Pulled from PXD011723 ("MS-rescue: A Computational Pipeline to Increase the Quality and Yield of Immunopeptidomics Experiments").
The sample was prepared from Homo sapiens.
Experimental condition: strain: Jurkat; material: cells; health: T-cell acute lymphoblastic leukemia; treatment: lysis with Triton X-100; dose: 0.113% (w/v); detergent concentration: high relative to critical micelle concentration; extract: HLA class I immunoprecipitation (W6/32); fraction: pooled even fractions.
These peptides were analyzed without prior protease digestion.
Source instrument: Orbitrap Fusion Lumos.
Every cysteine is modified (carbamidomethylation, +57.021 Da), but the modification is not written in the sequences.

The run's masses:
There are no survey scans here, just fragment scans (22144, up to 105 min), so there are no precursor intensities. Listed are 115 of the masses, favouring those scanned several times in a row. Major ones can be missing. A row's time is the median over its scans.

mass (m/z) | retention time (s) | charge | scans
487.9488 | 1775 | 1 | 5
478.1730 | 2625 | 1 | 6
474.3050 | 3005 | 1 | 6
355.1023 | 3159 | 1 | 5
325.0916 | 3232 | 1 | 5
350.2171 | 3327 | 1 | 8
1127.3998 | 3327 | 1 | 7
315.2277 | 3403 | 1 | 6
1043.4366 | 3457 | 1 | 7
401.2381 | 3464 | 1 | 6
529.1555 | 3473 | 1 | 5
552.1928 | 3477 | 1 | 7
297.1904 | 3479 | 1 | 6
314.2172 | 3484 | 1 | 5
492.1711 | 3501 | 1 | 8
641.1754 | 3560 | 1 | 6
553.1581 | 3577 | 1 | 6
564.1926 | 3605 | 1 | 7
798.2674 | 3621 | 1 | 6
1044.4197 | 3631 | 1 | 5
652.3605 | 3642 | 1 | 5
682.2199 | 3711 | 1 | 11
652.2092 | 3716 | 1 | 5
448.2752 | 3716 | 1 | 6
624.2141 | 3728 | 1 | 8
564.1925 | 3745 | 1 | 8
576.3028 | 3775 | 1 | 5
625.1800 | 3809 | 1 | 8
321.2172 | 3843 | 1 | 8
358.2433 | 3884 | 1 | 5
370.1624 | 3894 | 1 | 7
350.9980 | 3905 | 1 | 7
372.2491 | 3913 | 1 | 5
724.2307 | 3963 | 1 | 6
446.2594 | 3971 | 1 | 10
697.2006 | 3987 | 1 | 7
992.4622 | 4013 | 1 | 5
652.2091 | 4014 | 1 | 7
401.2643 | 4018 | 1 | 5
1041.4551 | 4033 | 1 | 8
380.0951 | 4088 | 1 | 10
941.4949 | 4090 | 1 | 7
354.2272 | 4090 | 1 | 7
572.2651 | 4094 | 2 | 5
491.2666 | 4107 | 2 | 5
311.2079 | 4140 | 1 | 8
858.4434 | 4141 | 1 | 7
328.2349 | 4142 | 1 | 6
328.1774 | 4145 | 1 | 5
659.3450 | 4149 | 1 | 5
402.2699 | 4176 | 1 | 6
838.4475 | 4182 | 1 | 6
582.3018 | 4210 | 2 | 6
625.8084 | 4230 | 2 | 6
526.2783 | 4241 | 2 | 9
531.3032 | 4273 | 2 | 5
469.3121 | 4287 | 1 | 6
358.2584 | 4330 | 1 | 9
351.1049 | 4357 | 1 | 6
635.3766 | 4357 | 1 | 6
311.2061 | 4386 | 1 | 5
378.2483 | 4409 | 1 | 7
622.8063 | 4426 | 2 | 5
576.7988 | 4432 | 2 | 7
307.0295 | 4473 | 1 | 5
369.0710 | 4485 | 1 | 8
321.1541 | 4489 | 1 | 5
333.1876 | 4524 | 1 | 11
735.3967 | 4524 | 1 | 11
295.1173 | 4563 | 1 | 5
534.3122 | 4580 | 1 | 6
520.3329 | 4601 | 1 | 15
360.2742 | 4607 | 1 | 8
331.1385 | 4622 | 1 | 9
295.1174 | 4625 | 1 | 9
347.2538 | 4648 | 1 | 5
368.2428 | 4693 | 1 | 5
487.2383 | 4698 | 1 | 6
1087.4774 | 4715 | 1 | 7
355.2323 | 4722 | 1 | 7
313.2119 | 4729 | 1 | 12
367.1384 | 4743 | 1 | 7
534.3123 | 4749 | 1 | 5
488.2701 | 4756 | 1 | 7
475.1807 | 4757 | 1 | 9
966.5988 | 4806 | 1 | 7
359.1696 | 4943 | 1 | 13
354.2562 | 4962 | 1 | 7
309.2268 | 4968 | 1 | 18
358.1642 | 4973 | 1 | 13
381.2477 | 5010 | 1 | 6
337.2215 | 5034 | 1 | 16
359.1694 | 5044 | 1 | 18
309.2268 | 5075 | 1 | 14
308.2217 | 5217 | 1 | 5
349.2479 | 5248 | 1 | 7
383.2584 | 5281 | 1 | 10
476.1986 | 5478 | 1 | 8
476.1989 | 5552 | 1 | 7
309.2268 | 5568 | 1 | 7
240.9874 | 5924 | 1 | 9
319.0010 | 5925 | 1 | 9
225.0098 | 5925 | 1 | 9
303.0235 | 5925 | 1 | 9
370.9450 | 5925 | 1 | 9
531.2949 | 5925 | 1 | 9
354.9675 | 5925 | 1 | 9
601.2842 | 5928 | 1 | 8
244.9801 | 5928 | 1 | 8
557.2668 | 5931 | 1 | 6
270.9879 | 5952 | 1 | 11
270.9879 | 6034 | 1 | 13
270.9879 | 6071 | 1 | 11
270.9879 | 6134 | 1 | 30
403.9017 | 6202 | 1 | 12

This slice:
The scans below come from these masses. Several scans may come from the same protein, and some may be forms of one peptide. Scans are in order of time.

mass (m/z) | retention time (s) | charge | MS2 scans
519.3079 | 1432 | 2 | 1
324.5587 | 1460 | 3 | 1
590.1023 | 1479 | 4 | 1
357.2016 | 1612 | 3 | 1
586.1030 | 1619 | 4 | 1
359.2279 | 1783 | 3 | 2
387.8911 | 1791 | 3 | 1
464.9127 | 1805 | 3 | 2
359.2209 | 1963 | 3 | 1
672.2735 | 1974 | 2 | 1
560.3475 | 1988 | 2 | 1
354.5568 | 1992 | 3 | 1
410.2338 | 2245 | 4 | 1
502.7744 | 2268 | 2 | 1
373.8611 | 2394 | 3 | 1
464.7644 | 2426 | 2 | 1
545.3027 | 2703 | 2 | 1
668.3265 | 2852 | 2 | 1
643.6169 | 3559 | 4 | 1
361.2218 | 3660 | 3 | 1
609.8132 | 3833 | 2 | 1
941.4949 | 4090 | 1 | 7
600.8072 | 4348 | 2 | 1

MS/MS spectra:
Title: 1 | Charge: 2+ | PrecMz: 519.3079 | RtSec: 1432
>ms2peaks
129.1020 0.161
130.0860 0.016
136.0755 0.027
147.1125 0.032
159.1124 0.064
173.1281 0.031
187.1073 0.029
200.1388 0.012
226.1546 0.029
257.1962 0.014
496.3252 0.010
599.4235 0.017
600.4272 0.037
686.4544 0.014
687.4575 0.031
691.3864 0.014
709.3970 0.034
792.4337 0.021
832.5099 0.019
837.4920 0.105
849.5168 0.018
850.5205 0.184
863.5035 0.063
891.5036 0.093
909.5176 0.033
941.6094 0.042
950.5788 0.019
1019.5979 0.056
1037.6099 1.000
Matched peaks:
mz,ion
147.1125,y1 +K
709.3970,y6
837.4920,y7 +K
950.5788,y8 +L
792.4337,b7
891.5036,b8 +V
129.1020,y1-H2O
130.0860,y1-NH3
691.3864,y6-H2O
173.1281,a2
863.5035,a8
1037.6099,p
136.0755,imm. Y
Assignment: SLKSRGYVK
Estimated confidence: 0.99
Source protein: Small ribosomal subunit protein eS10 (RPS10, P46783)

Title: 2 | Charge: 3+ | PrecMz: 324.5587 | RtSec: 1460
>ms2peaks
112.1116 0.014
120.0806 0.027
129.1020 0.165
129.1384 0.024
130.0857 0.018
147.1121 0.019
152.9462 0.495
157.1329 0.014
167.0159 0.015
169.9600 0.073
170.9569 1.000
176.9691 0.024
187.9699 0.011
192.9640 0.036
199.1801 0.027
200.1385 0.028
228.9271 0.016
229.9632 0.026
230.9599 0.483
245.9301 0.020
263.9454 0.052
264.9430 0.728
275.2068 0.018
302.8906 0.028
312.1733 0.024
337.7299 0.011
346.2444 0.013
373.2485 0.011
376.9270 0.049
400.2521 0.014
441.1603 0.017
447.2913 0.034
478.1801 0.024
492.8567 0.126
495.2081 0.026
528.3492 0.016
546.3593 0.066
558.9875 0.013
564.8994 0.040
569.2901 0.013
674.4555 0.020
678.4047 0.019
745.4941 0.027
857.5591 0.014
Matched peaks:
mz,ion
147.1121,y1 +K
275.2068,y2 +K
346.2444,y3 +A
447.2913,y4 +T
546.3593,y5 +V
674.4555,y6 +K
337.7299,y6++
745.4941,y7 +A
373.2485,y7++
129.1020,y1-H2O
130.0857,y1-NH3
528.3492,y5-H2O
199.1801,a2
Assignment: IIAKVTAKK
Estimated confidence: 0.90
Source protein: MICOS complex subunit MIC27 (APOOL, Q6UXV4)

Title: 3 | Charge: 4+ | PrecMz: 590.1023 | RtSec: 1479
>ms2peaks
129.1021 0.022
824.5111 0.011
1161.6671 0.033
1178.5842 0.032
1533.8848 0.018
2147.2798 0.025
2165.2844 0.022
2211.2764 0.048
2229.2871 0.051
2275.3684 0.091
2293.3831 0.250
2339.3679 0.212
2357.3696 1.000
Matched peaks:
mz,ion
824.5111,y7
1533.8848,b12
2211.2764,b18
129.1021,y1-H2O
2147.2798,b18-CH4SO
Assignment: PKFLRNM[Oxidation]RFAKKHNKKGLK
Estimated confidence: 0.60
Source protein: Large ribosomal subunit protein eL29 (RPL29, P47914), if the peptide is right

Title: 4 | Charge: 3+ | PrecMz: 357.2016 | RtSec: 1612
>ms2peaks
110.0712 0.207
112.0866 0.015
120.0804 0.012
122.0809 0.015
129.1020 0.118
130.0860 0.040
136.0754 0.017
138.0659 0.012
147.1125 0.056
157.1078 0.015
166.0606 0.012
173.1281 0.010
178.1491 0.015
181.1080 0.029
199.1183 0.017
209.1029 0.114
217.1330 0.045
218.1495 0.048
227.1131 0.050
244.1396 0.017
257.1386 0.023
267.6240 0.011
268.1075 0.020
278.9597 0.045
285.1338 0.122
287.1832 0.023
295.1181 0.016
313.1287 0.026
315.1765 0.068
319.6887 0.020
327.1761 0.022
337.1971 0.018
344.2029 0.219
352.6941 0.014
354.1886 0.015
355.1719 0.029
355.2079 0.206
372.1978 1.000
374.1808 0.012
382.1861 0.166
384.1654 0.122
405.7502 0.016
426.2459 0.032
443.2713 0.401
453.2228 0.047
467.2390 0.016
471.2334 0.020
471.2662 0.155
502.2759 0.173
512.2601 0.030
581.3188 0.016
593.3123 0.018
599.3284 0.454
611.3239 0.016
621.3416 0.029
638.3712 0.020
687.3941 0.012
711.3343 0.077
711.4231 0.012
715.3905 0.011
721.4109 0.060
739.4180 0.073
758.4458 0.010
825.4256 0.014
Matched peaks:
mz,ion
147.1125,y1 +K
218.1495,y2 +A
355.2079,y3 +H
502.2759,y4 +F
599.3284,y5 +P
244.1396,b2 +RS
315.1765,b3 +A
372.1978,b4 +G
471.2662,b5 +V
715.3905,b7 +PF
129.1020,y1-H2O
130.0860,y1-NH3
337.1971,y3-H2O
227.1131,b2-NH3
354.1886,b4-H2O
355.1719,b4-NH3
287.1832,a3
344.2029,a4
443.2713,a5
687.3941,a7
181.1080,HA-CO internal
209.1029,HA internal
257.1386,FH-CO internal
285.1338,FH internal
382.1861,PFH internal
453.2228,PFHA internal
110.0712,imm. H
112.0866,imm. R-NH3
120.0804,imm. F
Assignment: RSAGVPFHAK
Estimated confidence: 0.99
Source protein: Negative elongation factor A (NELFA, Q9H3P2)

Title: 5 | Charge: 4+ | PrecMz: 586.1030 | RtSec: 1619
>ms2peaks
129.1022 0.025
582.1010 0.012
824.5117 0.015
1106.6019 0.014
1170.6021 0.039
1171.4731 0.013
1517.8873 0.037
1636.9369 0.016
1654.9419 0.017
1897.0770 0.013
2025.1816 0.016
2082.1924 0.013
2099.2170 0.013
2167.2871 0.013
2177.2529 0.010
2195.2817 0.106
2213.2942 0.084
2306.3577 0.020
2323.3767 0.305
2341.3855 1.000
Matched peaks:
mz,ion
824.5117,y7
1517.8873,b12
1654.9419,b13 +H
1897.0770,b15 +NK
2025.1816,b16 +K
2082.1924,b17 +G
2195.2817,b18 +L
129.1022,y1-H2O
2099.2170,y17-NH3
1636.9369,b13-H2O
2177.2529,b18-H2O
2167.2871,a18
2341.3855,p
Assignment: PKFLRNMRFAKKHNKKGLK
Estimated confidence: 0.90
Source protein: Large ribosomal subunit protein eL29 (RPL29, P47914)

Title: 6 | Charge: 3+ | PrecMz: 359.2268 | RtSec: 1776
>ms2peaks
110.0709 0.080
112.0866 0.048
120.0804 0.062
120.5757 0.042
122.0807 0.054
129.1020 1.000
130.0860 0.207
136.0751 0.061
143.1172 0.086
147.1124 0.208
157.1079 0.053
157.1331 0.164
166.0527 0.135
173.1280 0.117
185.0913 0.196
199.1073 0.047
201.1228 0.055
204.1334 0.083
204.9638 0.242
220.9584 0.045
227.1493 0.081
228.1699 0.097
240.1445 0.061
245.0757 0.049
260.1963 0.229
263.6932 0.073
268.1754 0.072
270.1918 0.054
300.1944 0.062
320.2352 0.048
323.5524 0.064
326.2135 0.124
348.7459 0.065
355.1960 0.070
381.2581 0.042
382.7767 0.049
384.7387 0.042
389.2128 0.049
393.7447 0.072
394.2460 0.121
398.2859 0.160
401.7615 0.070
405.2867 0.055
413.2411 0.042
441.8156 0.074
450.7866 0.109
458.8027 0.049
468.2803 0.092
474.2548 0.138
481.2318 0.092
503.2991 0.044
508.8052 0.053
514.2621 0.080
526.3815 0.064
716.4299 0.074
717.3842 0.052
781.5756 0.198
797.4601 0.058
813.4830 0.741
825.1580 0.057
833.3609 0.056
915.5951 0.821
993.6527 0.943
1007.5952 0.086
Matched peaks:
mz,ion
166.0527,y1 +M[Oxidation]
270.1918,b2 +RI
398.2859,b3 +K
526.3815,b4 +K
263.6932,b4++
320.2352,b5++ +L
348.7459,b6++ +G
405.2867,b7++ +L
381.2581,b3-NH3
112.0866,imm. R-NH3
Assignment: RIKKLGLTM[Oxidation]
Estimated confidence: 0.90
Source protein: E3 ubiquitin-protein ligase UHRF1 (UHRF1, Q96T88)

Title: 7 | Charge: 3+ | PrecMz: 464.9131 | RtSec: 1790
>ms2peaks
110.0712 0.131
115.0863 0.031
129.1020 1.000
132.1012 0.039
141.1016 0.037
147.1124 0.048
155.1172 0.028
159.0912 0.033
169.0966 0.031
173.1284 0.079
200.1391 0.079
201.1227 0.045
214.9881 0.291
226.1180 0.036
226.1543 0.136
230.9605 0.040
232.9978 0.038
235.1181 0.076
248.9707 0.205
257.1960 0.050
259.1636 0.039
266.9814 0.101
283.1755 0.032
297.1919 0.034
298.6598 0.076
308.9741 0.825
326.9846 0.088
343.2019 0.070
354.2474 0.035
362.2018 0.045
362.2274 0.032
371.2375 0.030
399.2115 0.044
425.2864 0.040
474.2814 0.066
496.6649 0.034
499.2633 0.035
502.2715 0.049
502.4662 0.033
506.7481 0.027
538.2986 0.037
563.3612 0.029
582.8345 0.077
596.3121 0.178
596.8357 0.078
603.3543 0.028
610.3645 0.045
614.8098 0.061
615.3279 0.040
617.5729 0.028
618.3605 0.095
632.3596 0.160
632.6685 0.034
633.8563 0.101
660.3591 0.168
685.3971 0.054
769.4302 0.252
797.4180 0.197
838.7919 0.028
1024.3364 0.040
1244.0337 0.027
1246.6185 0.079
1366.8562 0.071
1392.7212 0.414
Matched peaks:
mz,ion
147.1124,y1 +K
362.2018,y3 +TN
499.2633,y4 +H
596.3121,y5 +P
298.6598,y5++
474.2814,b4
660.3591,b5 +W
797.4180,b6 +H
399.2115,b6++
1246.6185,b10
129.1020,y1-H2O
614.8098,b10-H2O++
1392.7212,p
110.0712,imm. H
159.0912,imm. W
Assignment: RVFAWHPHTNK
Estimated confidence: 0.98
Source protein: Aladin (AAAS, Q9NRG9)

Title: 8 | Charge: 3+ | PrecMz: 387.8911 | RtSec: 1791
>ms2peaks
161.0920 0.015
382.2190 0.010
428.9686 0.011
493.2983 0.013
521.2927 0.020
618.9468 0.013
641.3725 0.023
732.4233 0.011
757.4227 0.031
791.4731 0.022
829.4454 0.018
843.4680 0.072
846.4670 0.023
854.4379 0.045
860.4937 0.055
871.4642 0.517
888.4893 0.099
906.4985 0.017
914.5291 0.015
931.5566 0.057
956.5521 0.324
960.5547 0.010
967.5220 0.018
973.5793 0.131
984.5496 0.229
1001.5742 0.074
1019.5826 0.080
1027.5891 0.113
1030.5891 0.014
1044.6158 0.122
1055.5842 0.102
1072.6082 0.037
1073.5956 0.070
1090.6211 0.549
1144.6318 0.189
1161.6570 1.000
Matched peaks:
mz,ion
161.0920,y2 +AA
641.3725,y6
521.2927,b4
888.4893,b7 +PRN
1001.5742,b8 +L
1072.6082,b9 +A
757.4227,b6-NH3
871.4642,b7-NH3
984.5496,b8-NH3
1055.5842,b9-NH3
493.2983,a4
860.4937,a7
973.5793,a8
1044.6158,a9
382.2190,p-NH3+++
1161.6570,p
Assignment: [Gln->pyro-Glu]-QPRRPRNLAA
Estimated confidence: 0.90
Source protein: Solute carrier family 25 member 3 (SLC25A3, Q00325)

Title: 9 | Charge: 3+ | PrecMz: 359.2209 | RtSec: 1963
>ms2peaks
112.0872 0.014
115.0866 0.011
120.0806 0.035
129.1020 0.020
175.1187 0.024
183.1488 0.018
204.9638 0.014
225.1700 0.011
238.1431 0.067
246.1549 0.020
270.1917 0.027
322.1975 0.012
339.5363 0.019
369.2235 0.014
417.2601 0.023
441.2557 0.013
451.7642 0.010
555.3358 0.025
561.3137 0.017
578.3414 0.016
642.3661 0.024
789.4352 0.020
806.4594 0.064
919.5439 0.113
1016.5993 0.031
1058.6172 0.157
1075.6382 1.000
Matched peaks:
mz,ion
175.1187,y1 +R
246.1549,y2 +A
806.4594,y7
919.5439,y8 +L
270.1917,b2 +RL
417.2601,b3 +F
555.3358,y5-NH3
642.3661,y6-NH3
789.4352,y7-NH3
451.7642,y8-NH3++
1075.6382,p
112.0872,imm. R-NH3
120.0806,imm. F
Assignment: RLFSVARAR
Estimated confidence: 0.99
Source protein: 3'-5' exoribonuclease HELZ2 (HELZ2, Q9BYK8)

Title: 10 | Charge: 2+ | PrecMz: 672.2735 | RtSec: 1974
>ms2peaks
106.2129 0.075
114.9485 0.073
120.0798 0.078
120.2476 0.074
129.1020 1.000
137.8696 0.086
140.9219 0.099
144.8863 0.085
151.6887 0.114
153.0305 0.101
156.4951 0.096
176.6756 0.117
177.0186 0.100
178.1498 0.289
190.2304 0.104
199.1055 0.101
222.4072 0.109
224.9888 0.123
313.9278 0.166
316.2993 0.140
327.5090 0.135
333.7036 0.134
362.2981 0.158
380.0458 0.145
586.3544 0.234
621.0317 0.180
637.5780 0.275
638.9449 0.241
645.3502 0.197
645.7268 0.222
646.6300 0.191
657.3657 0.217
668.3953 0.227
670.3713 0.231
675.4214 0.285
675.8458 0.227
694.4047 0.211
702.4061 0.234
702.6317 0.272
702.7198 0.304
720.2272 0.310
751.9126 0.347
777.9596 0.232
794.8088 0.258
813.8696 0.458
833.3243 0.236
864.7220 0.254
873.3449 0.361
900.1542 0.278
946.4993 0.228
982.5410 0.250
Matched peaks: nothing assigned
Assignment: unidentified

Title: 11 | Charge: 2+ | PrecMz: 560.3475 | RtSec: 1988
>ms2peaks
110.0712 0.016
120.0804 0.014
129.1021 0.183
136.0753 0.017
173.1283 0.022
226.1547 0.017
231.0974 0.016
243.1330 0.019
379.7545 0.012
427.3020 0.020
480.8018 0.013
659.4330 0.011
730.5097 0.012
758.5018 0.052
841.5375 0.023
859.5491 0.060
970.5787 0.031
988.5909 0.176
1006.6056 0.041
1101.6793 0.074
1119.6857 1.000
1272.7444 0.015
Matched peaks:
mz,ion
659.4330,b5
758.5018,b6 +V
379.7545,b6++
859.5491,b7 +T
988.5909,b8 +E
243.1330,y2-H2O
841.5375,b7-H2O
970.5787,b8-H2O
730.5097,a6
1119.6857,p
120.0804,imm. F
Assignment: VRKKFVTEL
Estimated confidence: 0.99
Source protein: Protein furry homolog-like (FRYL, O94915)

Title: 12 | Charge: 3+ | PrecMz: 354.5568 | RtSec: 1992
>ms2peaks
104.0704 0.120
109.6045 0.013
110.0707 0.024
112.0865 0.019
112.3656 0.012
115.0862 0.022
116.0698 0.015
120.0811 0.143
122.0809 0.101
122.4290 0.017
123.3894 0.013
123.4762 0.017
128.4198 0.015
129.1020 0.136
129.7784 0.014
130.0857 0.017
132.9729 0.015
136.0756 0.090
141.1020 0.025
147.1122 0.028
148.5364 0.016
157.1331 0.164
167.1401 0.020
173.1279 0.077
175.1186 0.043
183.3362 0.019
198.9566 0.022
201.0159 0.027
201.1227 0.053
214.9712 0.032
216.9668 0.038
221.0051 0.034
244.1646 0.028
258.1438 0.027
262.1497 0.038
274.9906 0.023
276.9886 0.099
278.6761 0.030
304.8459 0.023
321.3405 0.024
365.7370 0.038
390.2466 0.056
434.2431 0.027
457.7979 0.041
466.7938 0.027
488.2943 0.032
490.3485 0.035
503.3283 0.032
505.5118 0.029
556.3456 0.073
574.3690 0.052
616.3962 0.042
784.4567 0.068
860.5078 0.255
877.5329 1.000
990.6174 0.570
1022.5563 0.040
Matched peaks:
mz,ion
175.1186,y1 +R
262.1497,y2 +S
390.2466,y3 +K
503.3283,y4 +L
574.3690,y5 +A
365.7370,y6++ +R
877.5329,y7 +F
990.6174,y8 +L
488.2943,b4
860.5078,y7-NH3
157.1331,a2
112.0865,imm. R-NH3
120.0811,imm. F
Assignment: ALFRALKSR
Estimated confidence: 0.99
Source protein: Nucleolar protein 58 (NOP58, Q9Y2X3)

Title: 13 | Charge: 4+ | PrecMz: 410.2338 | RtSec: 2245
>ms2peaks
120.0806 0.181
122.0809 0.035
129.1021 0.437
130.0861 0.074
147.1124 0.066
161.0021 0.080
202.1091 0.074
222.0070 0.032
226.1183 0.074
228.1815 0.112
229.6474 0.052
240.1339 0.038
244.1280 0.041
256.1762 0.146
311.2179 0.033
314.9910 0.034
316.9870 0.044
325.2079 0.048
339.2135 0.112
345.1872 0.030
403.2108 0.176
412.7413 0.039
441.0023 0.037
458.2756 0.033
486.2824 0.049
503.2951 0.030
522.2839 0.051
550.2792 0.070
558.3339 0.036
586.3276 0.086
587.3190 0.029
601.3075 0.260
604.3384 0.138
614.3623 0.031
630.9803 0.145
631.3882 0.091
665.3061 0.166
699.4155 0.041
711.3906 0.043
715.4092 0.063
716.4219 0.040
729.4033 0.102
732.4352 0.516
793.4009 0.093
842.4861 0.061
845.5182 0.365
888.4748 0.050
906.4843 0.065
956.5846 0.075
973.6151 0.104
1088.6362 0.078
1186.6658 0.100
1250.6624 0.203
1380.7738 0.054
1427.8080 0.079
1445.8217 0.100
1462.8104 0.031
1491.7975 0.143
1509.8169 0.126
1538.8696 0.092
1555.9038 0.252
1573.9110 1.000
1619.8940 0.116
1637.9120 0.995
Matched peaks:
mz,ion
147.1124,y1 +K
631.3882,y5
732.4352,y6 +T
845.5182,y7 +I
973.6151,y8 +K
325.2079,y8+++
1088.6362,y9 +D
256.1762,b2 +RV
403.2108,b3 +M[Oxidation]
202.1091,b3++
550.2792,b4 +F
665.3061,b5 +D
793.4009,b6 +K
906.4843,b7 +I
1250.6624,b10 +TSR
1491.7975,b12 +IQ
129.1021,y1-H2O
130.0861,y1-NH3
614.3623,y5-NH3
715.4092,y6-NH3
956.5846,y8-NH3
120.0806,b2-NH3++
339.2135,b3-CH4SO
486.2824,b4-CH4SO
601.3075,b5-CH4SO
729.4033,b6-CH4SO
842.4861,b7-CH4SO
888.4748,b7-H2O
1186.6658,b10-CH4SO
1427.8080,b12-CH4SO
228.1815,a2
522.2839,a4
1637.9120,p
345.1872,TSR internal
Assignment: RVM[Oxidation]FDKITSRIQK
Estimated confidence: 0.99
Source protein: Ribonucleoside-diphosphate reductase large subunit (RRM1, P23921)

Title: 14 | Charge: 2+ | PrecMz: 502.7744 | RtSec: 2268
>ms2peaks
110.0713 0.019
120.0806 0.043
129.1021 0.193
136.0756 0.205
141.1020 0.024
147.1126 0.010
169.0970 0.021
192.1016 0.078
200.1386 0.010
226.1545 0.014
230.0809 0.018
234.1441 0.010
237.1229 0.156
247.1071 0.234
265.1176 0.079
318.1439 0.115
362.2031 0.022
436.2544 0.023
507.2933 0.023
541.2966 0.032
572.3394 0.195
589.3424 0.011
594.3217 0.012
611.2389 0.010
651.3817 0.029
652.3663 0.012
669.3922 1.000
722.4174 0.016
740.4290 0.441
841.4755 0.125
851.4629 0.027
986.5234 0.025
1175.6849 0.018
Matched peaks:
mz,ion
147.1126,y1 +K
234.1441,y2 +S
362.2031,y3 +Q
572.3394,y5 +PL
669.3922,y6 +P
740.4290,y7 +A
841.4755,y8 +T
265.1176,b2 +YT
129.1021,y1-H2O
651.3817,y6-H2O
652.3663,y6-NH3
722.4174,y7-H2O
247.1071,b2-H2O
318.1439,b3-H2O
237.1229,a2
141.1020,AP-CO internal
169.0970,AP internal
436.2544,PPLQ internal
136.0756,imm. Y
Assignment: YTAPPLQSK
Estimated confidence: 0.99
Source protein: MICOS complex subunit MIC27 (APOOL, Q6UXV4)

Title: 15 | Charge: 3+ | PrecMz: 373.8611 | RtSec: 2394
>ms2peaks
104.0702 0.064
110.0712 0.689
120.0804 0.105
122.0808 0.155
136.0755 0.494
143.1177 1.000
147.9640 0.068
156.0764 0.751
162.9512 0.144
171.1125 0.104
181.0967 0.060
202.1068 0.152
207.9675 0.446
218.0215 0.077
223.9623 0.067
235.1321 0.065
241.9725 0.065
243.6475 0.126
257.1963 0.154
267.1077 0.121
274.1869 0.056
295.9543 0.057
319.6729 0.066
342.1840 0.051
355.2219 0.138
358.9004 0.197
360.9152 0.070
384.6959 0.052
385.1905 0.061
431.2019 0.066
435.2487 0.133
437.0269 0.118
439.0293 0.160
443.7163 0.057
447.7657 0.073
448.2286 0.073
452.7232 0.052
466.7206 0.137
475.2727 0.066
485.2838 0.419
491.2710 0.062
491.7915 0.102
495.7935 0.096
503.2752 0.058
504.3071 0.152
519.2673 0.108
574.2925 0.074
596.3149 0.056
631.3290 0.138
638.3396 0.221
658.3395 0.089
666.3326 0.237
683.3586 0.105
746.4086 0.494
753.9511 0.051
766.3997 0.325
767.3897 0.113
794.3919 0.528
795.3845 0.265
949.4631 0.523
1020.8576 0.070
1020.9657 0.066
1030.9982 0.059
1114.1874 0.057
Matched peaks:
mz,ion
156.0764,y1 +H
431.2019,y3 +FQ
658.3395,y5 +RA
949.4631,y7 +YQ
171.1125,b2 +GL
267.1077,y2-NH3
385.1905,y6-NH3++
466.7206,y7-NH3++
143.1177,a2
448.2286,YQR internal
503.2752,QRAF internal
519.2673,YQRA internal
110.0712,imm. H
120.0804,imm. F
136.0755,imm. Y
Assignment: GLYQRAFQH
Estimated confidence: 0.90
Source protein: DNA-dependent protein kinase catalytic subunit (PRKDC, P78527)

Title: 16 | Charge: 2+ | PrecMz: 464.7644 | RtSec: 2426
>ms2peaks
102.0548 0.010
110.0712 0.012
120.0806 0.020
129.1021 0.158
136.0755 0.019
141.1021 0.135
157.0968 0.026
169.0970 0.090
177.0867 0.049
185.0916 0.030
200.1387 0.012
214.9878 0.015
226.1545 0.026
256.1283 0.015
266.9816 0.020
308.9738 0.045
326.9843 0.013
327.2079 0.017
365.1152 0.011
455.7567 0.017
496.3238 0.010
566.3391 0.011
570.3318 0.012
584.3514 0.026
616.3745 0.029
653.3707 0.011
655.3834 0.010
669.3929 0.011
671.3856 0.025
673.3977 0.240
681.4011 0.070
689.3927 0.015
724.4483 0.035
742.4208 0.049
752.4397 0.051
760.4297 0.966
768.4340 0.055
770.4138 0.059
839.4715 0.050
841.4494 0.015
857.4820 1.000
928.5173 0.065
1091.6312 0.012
Matched peaks:
mz,ion
177.0867,y2 +SA
616.3745,y6
673.3977,y7 +G
760.4297,y8 +S
857.4820,y9 +P
169.0970,b2 +AP
256.1283,b3 +S
752.4397,b8
839.4715,b9 +S
655.3834,y7-H2O
742.4208,y8-H2O
141.1021,a2
724.4483,a8
455.7567,p-H2O++
928.5173,p
157.0968,PS-CO internal
185.0916,PS internal
Assignment: APSGGRLLSA
Estimated confidence: 0.99
Source protein: Aladin (AAAS, Q9NRG9)

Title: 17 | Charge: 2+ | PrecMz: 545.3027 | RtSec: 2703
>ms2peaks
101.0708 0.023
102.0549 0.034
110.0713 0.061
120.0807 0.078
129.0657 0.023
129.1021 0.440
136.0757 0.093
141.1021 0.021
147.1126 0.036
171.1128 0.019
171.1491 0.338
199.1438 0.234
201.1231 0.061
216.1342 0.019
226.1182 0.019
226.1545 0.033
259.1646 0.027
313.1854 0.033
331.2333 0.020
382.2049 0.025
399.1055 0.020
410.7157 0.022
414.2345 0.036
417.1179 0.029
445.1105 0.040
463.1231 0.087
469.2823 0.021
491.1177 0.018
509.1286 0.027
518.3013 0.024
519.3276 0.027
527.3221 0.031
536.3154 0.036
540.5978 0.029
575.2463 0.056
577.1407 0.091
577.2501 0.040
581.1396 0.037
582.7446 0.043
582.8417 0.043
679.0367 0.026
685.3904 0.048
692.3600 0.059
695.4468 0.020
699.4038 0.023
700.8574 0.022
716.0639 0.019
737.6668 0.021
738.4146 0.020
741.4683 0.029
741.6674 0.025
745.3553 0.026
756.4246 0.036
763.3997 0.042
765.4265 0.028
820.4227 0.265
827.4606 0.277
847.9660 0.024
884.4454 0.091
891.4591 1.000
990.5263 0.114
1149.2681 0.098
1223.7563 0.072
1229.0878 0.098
Matched peaks: nothing assigned
Assignment: unassigned

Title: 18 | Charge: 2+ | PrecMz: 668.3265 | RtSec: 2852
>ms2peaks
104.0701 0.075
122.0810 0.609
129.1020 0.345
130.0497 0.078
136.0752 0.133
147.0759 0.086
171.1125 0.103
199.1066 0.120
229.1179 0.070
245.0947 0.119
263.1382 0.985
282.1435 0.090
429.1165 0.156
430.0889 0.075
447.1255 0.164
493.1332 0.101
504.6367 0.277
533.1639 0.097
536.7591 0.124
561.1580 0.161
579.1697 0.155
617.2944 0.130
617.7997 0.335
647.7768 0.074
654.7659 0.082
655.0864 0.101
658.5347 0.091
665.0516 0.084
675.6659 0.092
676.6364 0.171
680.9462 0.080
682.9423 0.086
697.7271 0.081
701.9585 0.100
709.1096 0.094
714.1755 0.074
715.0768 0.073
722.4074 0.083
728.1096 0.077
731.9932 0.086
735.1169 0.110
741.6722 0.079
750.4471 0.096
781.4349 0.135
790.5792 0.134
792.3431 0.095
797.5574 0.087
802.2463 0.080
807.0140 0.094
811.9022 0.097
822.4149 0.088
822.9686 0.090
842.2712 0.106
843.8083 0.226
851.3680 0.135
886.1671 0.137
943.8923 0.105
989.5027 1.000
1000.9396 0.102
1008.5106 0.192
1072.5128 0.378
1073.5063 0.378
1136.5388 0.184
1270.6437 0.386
Matched peaks: nothing assigned
Assignment: unidentified

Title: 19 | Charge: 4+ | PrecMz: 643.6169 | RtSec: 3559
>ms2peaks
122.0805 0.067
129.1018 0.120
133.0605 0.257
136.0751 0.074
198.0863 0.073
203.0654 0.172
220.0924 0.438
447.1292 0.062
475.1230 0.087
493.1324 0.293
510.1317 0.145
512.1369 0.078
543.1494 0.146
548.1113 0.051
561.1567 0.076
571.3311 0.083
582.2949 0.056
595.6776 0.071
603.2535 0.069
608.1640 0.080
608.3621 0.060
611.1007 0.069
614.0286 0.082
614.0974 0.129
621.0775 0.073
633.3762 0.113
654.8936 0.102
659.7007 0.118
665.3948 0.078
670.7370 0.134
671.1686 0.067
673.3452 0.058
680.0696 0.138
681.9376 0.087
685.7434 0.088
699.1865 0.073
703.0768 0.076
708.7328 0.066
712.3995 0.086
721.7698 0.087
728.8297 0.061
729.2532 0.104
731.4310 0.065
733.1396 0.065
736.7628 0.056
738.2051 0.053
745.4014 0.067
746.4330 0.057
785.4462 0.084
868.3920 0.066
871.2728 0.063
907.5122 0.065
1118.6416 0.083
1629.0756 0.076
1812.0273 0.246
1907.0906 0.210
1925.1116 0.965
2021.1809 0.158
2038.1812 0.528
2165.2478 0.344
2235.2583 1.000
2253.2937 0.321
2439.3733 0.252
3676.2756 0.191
Matched peaks: nothing assigned
Assignment: none found

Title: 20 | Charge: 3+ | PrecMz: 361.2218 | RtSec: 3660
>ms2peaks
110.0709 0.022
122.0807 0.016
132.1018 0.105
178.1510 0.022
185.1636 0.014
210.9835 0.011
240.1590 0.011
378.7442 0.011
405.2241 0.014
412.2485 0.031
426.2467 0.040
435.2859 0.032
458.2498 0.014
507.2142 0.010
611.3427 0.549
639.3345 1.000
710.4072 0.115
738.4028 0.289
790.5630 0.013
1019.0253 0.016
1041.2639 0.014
Matched peaks:
mz,ion
132.1018,y1 +L
405.2241,b3 +FRT
639.3345,b5 +PH
738.4028,b6 +V
426.2467,b7++ +L
611.3427,a5
710.4072,a6
110.0709,imm. H
Assignment: FRTPHVLVL
Estimated confidence: 0.99
Source protein: Multifunctional protein CAD (CAD, P27708)

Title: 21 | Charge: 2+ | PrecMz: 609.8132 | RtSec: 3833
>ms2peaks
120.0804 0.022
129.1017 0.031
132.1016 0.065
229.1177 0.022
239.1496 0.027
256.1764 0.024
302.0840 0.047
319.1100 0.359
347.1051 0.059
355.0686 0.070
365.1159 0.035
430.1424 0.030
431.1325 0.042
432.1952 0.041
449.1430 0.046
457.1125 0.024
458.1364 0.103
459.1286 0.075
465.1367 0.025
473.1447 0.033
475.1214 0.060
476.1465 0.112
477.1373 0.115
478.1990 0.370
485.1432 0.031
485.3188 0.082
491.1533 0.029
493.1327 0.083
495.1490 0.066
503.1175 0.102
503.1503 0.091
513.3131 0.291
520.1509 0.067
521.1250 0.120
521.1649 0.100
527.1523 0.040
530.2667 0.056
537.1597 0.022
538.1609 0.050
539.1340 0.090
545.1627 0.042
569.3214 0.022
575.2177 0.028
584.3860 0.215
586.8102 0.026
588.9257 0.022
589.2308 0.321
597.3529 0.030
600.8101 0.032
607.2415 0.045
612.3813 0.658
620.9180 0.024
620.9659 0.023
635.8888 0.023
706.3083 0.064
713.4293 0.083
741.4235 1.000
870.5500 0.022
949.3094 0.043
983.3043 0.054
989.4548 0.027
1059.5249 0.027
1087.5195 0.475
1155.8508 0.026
Matched peaks: nothing assigned
Assignment: no reliable match

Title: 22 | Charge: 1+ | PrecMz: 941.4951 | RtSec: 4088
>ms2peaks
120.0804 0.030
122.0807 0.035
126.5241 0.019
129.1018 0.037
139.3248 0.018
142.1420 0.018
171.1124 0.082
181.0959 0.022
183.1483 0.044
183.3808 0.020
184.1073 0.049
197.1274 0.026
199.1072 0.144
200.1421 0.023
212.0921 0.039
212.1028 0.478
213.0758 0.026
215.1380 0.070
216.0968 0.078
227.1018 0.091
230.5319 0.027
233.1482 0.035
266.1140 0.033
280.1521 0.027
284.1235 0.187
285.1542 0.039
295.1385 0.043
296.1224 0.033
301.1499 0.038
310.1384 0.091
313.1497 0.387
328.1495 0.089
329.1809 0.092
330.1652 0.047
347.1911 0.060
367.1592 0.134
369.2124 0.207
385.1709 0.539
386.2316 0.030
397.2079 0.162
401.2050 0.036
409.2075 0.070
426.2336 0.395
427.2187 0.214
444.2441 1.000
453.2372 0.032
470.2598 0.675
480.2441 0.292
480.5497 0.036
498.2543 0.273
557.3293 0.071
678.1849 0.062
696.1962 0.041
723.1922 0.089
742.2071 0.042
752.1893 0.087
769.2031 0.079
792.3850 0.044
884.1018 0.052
Matched peaks:
mz,ion
233.1482,y2 +TL
347.1911,y3 +N
444.2441,y4 +P
557.3293,y5 +L
199.1072,b2 +TP
328.1495,b3 +E
385.1709,b4 +G
498.2543,b5 +L
215.1380,y2-H2O
329.1809,y3-H2O
426.2336,y4-H2O
427.2187,y4-NH3
367.1592,b4-H2O
480.2441,b5-H2O
792.3850,b8-H2O
171.1124,a2
470.2598,a5
184.1073,PN-CO internal
212.1028,PN internal
216.0968,NT internal
227.1018,PE internal
266.1140,PEG-H2O internal
284.1235,PEG internal
295.1385,PNT-H2O internal
313.1497,PNT internal
397.2079,PEGL internal
Assignment: TPEGLPNTL
Estimated confidence: 0.99
Source protein: Tyrosine-protein kinase BAZ1B (BAZ1B, Q9UIG0)

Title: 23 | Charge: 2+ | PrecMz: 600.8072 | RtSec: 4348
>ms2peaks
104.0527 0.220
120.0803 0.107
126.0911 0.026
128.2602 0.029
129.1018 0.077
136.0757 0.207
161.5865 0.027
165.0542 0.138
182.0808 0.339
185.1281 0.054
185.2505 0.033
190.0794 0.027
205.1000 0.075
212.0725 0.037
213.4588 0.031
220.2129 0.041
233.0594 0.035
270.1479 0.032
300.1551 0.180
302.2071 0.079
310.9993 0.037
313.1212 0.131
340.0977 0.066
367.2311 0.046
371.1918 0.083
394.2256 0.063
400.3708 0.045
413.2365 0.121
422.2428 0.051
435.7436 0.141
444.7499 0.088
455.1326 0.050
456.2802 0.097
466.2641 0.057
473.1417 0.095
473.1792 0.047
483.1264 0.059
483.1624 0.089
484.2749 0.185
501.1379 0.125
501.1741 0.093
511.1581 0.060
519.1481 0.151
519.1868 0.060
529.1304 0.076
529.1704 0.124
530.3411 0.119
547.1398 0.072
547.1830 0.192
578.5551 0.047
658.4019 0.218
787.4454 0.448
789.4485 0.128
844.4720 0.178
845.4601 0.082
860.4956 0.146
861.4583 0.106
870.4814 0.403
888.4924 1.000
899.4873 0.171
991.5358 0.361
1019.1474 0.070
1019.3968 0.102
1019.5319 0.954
Matched peaks:
mz,ion
182.0808,y1 +Y
313.1212,y2 +M
530.3411,b4
658.4019,b5 +Q
787.4454,b6 +E
394.2256,b6++
888.4924,b7 +T
444.7499,b7++
1019.5319,b8 +M
870.4814,b7-H2O
435.7436,b7-H2O++
860.4956,a7
991.5358,a8
371.1918,LQE internal
484.2749,LLQE internal
104.0527,imm. M
120.0803,imm. F
136.0757,imm. Y
Assignment: FRLLQETMY
Estimated confidence: 0.99
Source protein: G2/mitotic-specific cyclin-B1 (CCNB1, P14635)

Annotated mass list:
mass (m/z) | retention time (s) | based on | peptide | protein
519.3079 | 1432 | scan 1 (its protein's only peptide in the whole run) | SLKSRGYVK | RPS10 (rests on one peptide)
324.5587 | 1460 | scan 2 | IIAKVTAKK | APOOL
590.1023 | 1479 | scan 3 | PKFLRNM[Oxidation]RFAKKHNKKGLK (uncertain) | RPL29, if the peptide is right
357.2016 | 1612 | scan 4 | RSAGVPFHAK | NELFA
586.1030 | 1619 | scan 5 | PKFLRNMRFAKKHNKKGLK | RPL29
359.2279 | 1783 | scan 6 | RIKKLGLTM[Oxidation] | UHRF1
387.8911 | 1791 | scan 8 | [Gln->pyro-Glu]-QPRRPRNLAA | SLC25A3
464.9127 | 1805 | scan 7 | RVFAWHPHTNK | AAAS
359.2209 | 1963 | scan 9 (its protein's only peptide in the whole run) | RLFSVARAR | HELZ2 (rests on one peptide)
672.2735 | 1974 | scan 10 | unassigned | -
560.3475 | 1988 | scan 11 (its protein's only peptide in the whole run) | VRKKFVTEL | FRYL (rests on one peptide)
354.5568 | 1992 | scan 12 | ALFRALKSR | NOP58
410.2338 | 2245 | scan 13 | RVM[Oxidation]FDKITSRIQK | RRM1
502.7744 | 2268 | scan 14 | YTAPPLQSK | APOOL
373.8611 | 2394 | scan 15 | GLYQRAFQH | PRKDC
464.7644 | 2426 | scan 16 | APSGGRLLSA | AAAS
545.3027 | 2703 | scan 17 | unassigned | -
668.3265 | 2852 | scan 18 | unassigned | -
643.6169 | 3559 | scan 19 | unassigned | -
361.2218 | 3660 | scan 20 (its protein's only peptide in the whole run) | FRTPHVLVL | CAD (rests on one peptide)
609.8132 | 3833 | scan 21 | unassigned | -
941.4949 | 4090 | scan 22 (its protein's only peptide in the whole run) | TPEGLPNTL | BAZ1B (rests on one peptide)
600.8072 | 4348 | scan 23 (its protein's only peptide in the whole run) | FRLLQETMY | CCNB1 (rests on one peptide)

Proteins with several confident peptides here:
- Scans 2 and 14: 2 peptides of MICOS complex subunit MIC27 (APOOL, Q6UXV4). These scans cover residues 44-52 and 159-167 of its 268 residues.
- Scans 7 and 16: 2 peptides of Aladin (AAAS, Q9NRG9). These scans cover residues 155-165 and 253-262 of its 546 residues.